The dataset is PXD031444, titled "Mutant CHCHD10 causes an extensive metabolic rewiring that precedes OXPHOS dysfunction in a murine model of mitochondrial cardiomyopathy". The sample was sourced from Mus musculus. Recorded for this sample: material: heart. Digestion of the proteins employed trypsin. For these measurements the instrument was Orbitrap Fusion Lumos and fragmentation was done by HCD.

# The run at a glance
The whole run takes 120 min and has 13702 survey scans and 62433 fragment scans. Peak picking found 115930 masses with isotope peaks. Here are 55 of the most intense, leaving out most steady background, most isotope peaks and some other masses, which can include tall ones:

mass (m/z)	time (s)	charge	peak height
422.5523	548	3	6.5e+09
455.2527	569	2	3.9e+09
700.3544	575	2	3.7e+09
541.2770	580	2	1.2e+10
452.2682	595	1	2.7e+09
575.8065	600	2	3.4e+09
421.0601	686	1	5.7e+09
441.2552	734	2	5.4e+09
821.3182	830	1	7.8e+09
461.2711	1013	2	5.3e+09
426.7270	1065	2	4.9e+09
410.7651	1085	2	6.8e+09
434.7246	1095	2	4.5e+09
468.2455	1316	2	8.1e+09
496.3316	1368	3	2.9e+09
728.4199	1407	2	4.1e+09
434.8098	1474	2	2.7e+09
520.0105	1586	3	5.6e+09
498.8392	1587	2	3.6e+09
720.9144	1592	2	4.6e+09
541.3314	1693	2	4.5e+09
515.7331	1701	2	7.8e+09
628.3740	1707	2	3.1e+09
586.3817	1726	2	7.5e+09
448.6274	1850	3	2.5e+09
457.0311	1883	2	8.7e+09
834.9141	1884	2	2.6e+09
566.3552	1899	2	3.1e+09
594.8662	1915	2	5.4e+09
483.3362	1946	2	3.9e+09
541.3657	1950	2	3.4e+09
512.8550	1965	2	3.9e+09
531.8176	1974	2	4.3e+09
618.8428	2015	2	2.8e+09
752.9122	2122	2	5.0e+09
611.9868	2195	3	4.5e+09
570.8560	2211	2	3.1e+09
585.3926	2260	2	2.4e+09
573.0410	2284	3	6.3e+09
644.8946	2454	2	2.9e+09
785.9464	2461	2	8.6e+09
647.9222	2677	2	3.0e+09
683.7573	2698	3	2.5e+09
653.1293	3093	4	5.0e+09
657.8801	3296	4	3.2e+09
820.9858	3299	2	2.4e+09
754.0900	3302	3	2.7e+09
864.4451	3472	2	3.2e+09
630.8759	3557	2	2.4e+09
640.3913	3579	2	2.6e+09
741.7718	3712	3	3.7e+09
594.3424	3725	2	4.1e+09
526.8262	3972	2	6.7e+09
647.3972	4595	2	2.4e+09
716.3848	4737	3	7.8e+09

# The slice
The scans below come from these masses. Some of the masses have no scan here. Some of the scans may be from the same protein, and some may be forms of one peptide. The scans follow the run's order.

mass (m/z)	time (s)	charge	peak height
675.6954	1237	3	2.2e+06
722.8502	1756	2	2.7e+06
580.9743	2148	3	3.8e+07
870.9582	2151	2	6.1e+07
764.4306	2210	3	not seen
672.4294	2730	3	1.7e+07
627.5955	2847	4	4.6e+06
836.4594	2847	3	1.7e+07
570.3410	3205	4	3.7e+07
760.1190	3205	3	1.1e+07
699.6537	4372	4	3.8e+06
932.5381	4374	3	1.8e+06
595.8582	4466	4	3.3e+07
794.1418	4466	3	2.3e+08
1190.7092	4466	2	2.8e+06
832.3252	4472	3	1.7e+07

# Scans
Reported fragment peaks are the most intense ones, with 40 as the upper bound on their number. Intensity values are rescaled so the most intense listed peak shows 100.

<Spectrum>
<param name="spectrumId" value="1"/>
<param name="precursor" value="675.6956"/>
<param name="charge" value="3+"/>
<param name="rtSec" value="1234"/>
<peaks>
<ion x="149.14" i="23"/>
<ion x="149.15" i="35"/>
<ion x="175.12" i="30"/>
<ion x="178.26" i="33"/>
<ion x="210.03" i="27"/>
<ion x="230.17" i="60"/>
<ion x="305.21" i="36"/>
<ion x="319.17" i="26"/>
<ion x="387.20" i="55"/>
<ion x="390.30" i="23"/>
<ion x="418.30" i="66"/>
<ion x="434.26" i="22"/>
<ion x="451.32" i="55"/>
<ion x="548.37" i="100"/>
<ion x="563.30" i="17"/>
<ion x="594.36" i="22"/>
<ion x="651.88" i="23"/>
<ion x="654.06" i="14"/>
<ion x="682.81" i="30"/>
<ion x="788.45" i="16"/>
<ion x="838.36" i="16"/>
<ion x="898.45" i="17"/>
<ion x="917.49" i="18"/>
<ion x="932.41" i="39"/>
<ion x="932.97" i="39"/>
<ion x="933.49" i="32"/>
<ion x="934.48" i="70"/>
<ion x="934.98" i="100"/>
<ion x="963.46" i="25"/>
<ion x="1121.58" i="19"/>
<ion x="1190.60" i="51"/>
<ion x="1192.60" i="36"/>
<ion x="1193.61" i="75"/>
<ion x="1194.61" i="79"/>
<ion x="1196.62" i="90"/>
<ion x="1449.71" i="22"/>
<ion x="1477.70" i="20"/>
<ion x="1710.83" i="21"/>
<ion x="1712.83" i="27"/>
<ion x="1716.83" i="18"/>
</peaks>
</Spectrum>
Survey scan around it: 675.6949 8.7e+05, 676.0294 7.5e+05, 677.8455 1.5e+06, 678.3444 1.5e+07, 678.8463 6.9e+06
Candidates, best first: {"[+304.2071]-C[+57.0215]EEDRQQNIPK[+304.2071]": 0.95}
Identified fragments: y1 451.32 | y2 548.37 | y7(2+) 594.36 | y8(2+) 651.88 | b4 838.36 | b8(2+) 682.81 | b9 1477.70 | a9 1449.71 | tag ion 305.21

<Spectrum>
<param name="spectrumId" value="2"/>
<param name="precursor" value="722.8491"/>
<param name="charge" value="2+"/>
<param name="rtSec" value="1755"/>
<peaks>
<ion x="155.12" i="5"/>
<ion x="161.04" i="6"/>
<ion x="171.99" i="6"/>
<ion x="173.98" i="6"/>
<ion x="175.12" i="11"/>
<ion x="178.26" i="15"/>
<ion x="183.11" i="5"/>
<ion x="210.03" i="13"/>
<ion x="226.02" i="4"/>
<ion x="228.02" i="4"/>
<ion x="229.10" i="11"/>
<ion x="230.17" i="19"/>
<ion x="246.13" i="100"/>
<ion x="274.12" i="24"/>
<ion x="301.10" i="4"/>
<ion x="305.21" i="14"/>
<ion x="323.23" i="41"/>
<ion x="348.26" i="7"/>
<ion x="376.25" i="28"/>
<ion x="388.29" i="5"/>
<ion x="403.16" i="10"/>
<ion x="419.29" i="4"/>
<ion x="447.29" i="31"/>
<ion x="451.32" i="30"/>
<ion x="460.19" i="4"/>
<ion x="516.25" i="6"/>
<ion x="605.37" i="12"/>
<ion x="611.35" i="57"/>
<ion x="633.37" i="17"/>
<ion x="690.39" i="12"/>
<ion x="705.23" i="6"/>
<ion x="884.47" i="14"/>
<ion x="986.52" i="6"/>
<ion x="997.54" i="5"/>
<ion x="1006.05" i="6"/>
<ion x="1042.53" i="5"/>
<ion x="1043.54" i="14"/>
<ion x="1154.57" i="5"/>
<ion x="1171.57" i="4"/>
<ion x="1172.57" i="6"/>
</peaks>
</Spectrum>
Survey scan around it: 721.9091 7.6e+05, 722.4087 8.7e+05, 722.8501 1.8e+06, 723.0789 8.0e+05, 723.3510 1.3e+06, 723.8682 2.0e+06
Candidates, best first: {"C[+57.0215]IEGTC[+57.0215]IC[+57.0215]K[+304.2071]": 0.99}
Identified fragments: y1 451.32 | y2 611.35 | y4 884.47 | y6 1042.53 | y7 1171.57 | b2 274.12 | b3 403.16 | b4 460.19 | a2 246.13 | tag ion 305.21

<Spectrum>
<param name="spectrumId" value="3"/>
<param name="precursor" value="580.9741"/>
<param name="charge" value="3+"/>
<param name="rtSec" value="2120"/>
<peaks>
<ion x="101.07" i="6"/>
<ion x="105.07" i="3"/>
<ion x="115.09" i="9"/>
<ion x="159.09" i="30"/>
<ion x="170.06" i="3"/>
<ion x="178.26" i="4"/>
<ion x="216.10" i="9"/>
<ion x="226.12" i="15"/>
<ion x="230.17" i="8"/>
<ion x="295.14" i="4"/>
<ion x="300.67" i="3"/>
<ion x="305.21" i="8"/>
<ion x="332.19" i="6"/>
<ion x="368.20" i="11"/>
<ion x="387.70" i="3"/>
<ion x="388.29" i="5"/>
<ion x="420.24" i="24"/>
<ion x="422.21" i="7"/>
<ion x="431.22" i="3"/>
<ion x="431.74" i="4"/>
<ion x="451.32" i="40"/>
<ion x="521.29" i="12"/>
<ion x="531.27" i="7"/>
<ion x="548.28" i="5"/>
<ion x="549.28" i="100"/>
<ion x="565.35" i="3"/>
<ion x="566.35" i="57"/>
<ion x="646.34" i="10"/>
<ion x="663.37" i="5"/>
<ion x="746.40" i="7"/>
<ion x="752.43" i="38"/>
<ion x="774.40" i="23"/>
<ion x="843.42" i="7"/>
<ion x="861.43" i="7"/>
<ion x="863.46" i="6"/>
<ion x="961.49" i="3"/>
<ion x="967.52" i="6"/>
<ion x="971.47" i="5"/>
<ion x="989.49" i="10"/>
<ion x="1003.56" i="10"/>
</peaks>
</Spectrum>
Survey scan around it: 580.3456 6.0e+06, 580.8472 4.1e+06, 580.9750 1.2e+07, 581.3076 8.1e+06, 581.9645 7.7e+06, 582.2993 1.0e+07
Candidates, best first: {"[+304.2071]-DEPQSQWDK[+304.2071]": 0.99}
Identified fragments: y1 451.32 | y2 566.35 | y3 752.43 | y5 967.52 | b1 420.24 | b2 549.28 | b3 646.34 | b4 774.40 | b5 861.43 | b6 989.49 | y3-17(2+) 368.20 | y4-17 863.46 | y4-18(2+) 431.74 | b2-18 531.27 | b5-18 843.42 | b6-18 971.47 | a2 521.29 | a4 746.40 | a6 961.49 | QS internal 216.10 | PQ internal 226.12 | immonium Q 101.07 | immonium W 159.09 | tag ion 305.21

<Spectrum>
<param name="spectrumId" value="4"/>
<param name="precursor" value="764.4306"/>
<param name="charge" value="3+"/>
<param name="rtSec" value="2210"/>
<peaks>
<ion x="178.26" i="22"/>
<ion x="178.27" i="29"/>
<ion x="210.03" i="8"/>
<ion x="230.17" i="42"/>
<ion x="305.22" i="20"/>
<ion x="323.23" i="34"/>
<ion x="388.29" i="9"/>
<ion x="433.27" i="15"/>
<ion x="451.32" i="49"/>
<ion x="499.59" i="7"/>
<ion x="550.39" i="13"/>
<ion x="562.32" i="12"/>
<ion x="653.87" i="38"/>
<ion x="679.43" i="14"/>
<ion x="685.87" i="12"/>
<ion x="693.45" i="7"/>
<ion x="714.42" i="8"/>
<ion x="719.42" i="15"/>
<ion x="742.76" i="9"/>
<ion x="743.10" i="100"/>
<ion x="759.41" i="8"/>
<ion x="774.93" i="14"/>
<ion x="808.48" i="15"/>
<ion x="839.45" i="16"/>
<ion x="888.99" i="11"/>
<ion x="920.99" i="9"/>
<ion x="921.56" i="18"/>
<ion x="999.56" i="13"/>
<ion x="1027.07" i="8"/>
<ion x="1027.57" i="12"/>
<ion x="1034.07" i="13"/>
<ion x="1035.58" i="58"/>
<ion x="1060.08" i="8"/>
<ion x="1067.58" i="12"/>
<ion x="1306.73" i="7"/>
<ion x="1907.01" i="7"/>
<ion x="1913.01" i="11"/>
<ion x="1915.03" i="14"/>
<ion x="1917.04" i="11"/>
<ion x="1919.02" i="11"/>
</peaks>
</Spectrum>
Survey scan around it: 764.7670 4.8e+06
Candidates, best first: {"[+304.2071]-QEM[+15.9949]NK[+304.2071]DLEEVK[+304.2071]": 0.99}
Identified fragments: y1 451.32 | y2 550.39 | y3 679.43 | y4 808.48 | y5 921.56 | b1 433.27 | b2 562.32 | b6(2+) 685.87 | b10(2+) 920.99 | b6-64 1306.73 | p-64(3+) 743.10 | tag ion 305.22

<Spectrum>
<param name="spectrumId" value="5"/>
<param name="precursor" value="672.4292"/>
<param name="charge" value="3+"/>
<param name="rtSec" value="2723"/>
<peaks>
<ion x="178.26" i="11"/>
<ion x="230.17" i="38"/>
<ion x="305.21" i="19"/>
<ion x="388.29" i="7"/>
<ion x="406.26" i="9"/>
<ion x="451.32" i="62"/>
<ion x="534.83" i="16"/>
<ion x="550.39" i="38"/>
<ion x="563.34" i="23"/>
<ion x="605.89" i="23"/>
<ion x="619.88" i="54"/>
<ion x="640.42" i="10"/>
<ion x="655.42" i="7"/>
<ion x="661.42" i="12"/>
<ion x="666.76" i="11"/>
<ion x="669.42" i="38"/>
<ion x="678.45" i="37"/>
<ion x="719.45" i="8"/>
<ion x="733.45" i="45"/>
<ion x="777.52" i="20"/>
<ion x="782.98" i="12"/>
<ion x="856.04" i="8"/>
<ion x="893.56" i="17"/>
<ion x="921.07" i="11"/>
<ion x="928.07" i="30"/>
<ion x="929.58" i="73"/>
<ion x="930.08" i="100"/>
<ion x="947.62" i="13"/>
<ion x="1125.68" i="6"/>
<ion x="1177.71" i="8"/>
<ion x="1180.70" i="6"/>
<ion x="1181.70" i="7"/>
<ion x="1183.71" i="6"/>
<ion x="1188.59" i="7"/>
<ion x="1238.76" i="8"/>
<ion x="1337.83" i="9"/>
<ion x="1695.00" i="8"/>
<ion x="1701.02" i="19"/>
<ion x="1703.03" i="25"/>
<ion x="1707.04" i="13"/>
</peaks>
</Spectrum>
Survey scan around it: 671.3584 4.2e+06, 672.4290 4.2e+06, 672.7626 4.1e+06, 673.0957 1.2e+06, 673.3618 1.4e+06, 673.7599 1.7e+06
Candidates, best first: {"[+304.2071]-TK[+304.2071]TEGLVQVK[+304.2071]": 0.99}
Identified fragments: y1 451.32 | y2 550.39 | y3 678.45 | y4 777.52 | y6 947.62 | y8 1177.71 | b1 406.26 | b4(2+) 534.83 | b5 1125.68 | b5(2+) 563.34 | b6 1238.76 | b6(2+) 619.88 | b7 1337.83 | b7(2+) 669.42 | b8(2+) 733.45 | b9(2+) 782.98 | y3-17 661.42 | p-17(3+) 666.76 | tag ion 305.21

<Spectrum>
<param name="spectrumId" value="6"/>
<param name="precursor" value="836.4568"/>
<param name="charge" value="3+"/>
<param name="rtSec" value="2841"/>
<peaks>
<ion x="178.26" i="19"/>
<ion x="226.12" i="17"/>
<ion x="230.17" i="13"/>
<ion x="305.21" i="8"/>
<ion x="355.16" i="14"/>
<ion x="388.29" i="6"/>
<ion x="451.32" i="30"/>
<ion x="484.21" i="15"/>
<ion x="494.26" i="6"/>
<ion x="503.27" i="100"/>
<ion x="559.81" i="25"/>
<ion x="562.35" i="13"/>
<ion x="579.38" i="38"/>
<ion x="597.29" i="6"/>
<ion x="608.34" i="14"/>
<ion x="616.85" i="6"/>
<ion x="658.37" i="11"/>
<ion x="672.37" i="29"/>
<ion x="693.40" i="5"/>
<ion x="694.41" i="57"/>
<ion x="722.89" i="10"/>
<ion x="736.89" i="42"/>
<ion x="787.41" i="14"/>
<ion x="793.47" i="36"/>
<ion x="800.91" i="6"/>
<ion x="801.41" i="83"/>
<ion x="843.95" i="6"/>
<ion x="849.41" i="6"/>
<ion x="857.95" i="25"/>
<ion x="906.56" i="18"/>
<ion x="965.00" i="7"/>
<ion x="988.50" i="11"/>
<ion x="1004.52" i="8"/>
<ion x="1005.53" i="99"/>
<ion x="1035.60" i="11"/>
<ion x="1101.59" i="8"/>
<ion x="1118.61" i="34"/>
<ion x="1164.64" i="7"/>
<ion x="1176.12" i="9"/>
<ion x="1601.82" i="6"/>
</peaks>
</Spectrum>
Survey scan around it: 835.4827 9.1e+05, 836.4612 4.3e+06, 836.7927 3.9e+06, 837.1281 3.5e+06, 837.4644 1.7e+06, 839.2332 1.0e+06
Candidates, best first: {"[+304.2071]-RSPSASDLPQEELVDQK[+304.2071]": 0.99}
Identified fragments: y1 451.32 | y2 579.38 | y3 694.41 | y4 793.47 | y5 906.56 | y6 1035.60 | y7 1164.64 | b7 1005.53 | b7(2+) 503.27 | b8 1118.61 | b8(2+) 559.81 | b9(2+) 608.34 | b10(2+) 672.37 | b11(2+) 736.89 | b12 1601.82 | b12(2+) 801.41 | b13(2+) 857.95 | b15(2+) 965.00 | y2-17 562.35 | y12-18(2+) 843.95 | b7-17 988.50 | b7-18(2+) 494.26 | b8-17 1101.59 | PQ internal 226.12 | PQE internal 355.16 | PQEE internal 484.21 | PQEEL internal 597.29 | tag ion 305.21

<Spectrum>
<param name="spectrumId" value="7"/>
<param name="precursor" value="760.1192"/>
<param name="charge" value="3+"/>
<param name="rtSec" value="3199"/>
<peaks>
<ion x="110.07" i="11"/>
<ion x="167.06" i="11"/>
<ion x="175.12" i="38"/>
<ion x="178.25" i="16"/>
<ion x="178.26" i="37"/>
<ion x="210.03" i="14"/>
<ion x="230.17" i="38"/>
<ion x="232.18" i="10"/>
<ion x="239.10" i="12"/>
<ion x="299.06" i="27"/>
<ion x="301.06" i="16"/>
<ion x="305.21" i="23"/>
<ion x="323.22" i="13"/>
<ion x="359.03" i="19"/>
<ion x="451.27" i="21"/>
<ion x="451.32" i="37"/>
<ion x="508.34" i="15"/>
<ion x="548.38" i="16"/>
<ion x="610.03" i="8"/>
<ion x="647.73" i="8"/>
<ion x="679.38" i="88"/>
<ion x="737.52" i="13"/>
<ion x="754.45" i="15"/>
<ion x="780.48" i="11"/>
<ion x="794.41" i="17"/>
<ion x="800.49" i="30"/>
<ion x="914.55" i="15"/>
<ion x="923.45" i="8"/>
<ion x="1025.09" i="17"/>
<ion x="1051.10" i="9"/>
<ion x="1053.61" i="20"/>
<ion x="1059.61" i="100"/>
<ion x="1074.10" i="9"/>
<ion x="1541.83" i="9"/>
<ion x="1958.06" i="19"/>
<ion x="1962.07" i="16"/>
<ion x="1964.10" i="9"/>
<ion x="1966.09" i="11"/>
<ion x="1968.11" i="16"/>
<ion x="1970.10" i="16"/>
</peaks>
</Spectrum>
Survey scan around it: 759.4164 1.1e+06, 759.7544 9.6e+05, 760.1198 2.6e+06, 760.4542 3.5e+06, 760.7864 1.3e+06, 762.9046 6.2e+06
Candidates, best first: {"[+304.2071]-K[+304.2071]WK[+304.2071]EDVELYR": 0.99}
Identified fragments: y1 175.12 | y3 451.27 | y5 679.38 | y6 794.41 | y7 923.45 | y9 1541.83 | b1 737.52 | b5(2+) 800.49 | b7(2+) 914.55 | p-17(3+) 754.45 | tag ion 305.21

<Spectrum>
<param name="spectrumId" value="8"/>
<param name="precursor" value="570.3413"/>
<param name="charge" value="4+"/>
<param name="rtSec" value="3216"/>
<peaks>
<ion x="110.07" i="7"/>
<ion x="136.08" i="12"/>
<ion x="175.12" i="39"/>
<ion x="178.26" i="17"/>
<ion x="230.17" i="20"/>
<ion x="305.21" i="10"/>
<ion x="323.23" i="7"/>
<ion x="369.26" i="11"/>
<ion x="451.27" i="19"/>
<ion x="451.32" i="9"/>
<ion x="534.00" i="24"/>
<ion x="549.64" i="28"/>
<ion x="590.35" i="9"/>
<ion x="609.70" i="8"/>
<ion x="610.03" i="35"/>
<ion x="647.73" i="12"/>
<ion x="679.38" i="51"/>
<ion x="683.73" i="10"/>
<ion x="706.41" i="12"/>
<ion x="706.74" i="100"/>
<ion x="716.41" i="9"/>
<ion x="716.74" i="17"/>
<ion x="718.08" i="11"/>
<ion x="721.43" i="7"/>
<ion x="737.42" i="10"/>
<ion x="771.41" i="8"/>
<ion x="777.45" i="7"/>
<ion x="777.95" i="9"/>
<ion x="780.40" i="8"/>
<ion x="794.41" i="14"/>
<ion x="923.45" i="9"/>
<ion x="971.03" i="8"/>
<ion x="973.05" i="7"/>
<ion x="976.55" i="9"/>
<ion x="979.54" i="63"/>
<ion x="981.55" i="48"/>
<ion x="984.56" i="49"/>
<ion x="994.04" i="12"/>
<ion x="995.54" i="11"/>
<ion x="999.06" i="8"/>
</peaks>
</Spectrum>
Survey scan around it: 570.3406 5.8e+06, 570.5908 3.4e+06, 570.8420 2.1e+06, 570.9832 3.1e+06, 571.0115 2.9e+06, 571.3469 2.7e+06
Same neutral mass as scan 7, at another charge and at about the same time. The peaks in common include that scan's y1, y3, y5, y6 and y7.
Candidates, best first: {"[+304.2071]-K[+304.2071]WK[+304.2071]EDVELYR": 0.99}
Identified fragments: y1 175.12 | y3 451.27 | y5 679.38 | y6 794.41 | y7 923.45 | y9(2+) 771.41 | b1(2+) 369.26 | b5(3+) 534.00 | b7(3+) 610.03 | b8(3+) 647.73 | immonium Y 136.08 | tag ion 305.21

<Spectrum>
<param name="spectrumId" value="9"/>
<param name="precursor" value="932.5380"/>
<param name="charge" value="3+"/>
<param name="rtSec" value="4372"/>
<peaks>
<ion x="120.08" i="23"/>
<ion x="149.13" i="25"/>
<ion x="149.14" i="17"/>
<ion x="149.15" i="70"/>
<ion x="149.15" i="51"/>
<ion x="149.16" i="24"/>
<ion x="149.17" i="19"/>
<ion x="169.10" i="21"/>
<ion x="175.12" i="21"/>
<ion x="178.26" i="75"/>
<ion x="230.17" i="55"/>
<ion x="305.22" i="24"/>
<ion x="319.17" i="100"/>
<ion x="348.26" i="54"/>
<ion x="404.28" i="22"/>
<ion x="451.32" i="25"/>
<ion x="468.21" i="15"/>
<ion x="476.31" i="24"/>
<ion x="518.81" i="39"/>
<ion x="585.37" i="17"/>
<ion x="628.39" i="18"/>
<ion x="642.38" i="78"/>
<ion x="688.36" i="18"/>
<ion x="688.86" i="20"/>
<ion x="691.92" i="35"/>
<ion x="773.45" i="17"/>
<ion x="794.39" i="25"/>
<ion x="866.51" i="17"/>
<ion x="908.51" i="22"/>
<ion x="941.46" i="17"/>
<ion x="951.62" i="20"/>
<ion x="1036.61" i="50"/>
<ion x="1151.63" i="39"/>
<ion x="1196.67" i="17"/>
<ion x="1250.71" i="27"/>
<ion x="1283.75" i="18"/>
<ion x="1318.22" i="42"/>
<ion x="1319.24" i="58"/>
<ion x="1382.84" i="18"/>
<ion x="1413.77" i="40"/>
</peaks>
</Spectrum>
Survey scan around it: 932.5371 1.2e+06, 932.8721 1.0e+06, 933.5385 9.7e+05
Candidates, best first: {"[+304.2071]-VK[+304.2071]DFANVYVDAVK[+304.2071]DSGR": 0.99}
Identified fragments: y1 175.12 | y3 319.17 | y5 866.51 | y7 1036.61 | y7(2+) 518.81 | y8 1151.63 | y9 1250.71 | y10 1413.77 | y16(2+) 1196.67 | b1 404.28 | b3 951.62 | b3(2+) 476.31 | b5(2+) 585.37 | b6 1283.75 | b6(2+) 642.38 | b7 1382.84 | b7(2+) 691.92 | b8(2+) 773.45 | immonium F 120.08 | tag ion 305.22

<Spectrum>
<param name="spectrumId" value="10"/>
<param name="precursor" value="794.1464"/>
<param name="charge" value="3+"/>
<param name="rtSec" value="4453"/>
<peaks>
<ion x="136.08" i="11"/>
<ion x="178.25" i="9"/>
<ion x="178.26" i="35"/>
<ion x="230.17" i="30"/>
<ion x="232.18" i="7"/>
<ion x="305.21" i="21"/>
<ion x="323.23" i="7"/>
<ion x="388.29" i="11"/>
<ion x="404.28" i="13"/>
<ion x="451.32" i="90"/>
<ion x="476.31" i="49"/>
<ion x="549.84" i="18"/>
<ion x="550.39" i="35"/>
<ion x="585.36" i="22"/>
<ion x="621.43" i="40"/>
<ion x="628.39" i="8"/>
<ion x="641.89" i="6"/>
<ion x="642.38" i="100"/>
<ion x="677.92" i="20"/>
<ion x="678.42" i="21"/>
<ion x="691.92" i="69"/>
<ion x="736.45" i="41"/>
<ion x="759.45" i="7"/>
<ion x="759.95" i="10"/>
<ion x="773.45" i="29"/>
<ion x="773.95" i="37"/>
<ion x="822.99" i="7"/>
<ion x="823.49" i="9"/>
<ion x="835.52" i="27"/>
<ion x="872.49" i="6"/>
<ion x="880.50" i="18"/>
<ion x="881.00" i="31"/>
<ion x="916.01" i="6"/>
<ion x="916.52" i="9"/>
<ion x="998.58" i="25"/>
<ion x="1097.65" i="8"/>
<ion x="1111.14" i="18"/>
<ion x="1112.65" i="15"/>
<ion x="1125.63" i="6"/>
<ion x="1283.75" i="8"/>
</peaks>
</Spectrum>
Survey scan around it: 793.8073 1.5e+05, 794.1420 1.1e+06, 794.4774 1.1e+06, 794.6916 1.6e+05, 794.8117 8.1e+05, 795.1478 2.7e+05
Compared with scan 9, this peptide measures about 415.17 Da lighter. Shared peaks include scan 9's b1, b3(2+), b5(2+), b6, b6(2+), b7(2+) and b8(2+). Shifted by that mass: that scan's y5 to 451.32 (y1 here), y7 to 621.43 (y3 here), y8 to 736.45 (y4 here), y9 to 835.52 (y5 here), y10 to 998.58 (y6 here).
Candidates, best first: {"[+304.2071]-VK[+304.2071]DFANVYVDAVK[+304.2071]": 0.90}
Identified fragments: y1 451.32 | y2 550.39 | y3 621.43 | y4 736.45 | y5 835.52 | y6 998.58 | y7 1097.65 | b1 404.28 | b3(2+) 476.31 | b4(2+) 549.84 | b5(2+) 585.36 | b6 1283.75 | b6(2+) 642.38 | b7(2+) 691.92 | b8(2+) 773.45 | b9(2+) 822.99 | b10(2+) 880.50 | b11(2+) 916.01 | immonium Y 136.08 | tag ion 305.21 | b8(2+) iso1 773.95 | b9(2+) iso1 823.49 | b10(2+) iso1 881.00 | b11(2+) iso1 916.52

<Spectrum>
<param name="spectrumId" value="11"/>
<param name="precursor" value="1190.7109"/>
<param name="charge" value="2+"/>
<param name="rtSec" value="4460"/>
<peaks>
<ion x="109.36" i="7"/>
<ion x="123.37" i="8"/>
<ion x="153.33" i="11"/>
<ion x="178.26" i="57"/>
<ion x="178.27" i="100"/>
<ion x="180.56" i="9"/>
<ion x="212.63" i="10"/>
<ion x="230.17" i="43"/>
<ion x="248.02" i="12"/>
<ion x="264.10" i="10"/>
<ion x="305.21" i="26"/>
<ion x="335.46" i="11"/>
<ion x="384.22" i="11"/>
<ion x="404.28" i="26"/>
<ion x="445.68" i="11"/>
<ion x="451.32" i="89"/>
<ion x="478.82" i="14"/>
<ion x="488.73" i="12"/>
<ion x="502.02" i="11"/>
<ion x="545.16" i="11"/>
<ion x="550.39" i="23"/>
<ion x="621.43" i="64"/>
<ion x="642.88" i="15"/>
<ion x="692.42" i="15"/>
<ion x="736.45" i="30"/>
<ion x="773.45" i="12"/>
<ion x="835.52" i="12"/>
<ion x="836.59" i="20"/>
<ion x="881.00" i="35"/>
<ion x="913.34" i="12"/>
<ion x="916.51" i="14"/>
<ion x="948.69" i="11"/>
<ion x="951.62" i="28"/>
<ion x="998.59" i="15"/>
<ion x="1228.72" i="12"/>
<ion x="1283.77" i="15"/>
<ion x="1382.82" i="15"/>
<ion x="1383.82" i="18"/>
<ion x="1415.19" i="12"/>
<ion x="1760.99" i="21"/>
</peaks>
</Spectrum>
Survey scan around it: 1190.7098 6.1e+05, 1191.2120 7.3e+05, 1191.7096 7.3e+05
The same neutral mass as scan 10, at another charge and at about the same time. Recurring here: that scan's b6, b8(2+), y1, y2, y3, y4, y5 and y6.
Candidates, best first: {"[+304.2071]-VK[+304.2071]DFANVYVDAVK[+304.2071]": 0.99}
Identified fragments: y1 451.32 | y2 550.39 | y3 621.43 | y4 736.45 | y5 835.52 | y6 998.59 | b1 404.28 | b2 836.59 | b3 951.62 | b6 1283.77 | b7 1382.82 | b8(2+) 773.45 | tag ion 305.21 | b7 iso1 1383.82

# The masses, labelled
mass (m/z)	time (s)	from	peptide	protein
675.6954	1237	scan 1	[+304.2071]-C[+57.0215]EEDRQQNIPK[+304.2071]	Cfi
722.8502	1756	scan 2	C[+57.0215]IEGTC[+57.0215]IC[+57.0215]K[+304.2071]	Cfi
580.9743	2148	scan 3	[+304.2071]-DEPQSQWDK[+304.2071]	Apoa1
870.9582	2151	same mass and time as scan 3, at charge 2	[+304.2071]-DEPQSQWDK[+304.2071]	Apoa1
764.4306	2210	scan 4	[+304.2071]-QEM[+15.9949]NK[+304.2071]DLEEVK[+304.2071]	Apoa1
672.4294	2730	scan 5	[+304.2071]-TK[+304.2071]TEGLVQVK[+304.2071]	Cfi
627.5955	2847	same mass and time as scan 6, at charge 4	[+304.2071]-RSPSASDLPQEELVDQK[+304.2071]	Cfi
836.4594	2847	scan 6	[+304.2071]-RSPSASDLPQEELVDQK[+304.2071]	Cfi
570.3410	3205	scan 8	[+304.2071]-K[+304.2071]WK[+304.2071]EDVELYR	Apoa1
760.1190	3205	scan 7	[+304.2071]-K[+304.2071]WK[+304.2071]EDVELYR	Apoa1
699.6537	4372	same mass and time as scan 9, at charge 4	[+304.2071]-VK[+304.2071]DFANVYVDAVK[+304.2071]DSGR	Apoa1
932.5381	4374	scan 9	[+304.2071]-VK[+304.2071]DFANVYVDAVK[+304.2071]DSGR	Apoa1
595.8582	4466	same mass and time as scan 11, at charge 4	[+304.2071]-VK[+304.2071]DFANVYVDAVK[+304.2071]	Apoa1
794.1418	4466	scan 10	[+304.2071]-VK[+304.2071]DFANVYVDAVK[+304.2071]	Apoa1
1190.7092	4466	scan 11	[+304.2071]-VK[+304.2071]DFANVYVDAVK[+304.2071]	Apoa1
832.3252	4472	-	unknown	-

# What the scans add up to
- Scans 1, 2, 5 and 6: 4 peptides of Complement factor I (Cfi, Q61129). These scans cover residues 19-35, 57-65, 124-133 and 298-308 of its 603 residues.
- Scans 3, 4, 7, 8, 9, 10 and 11: 5 peptides of Apolipoprotein A-I (Apoa1, Q00623). These scans cover residues 25-50, 107-117 and 130-139 of its 264 residues.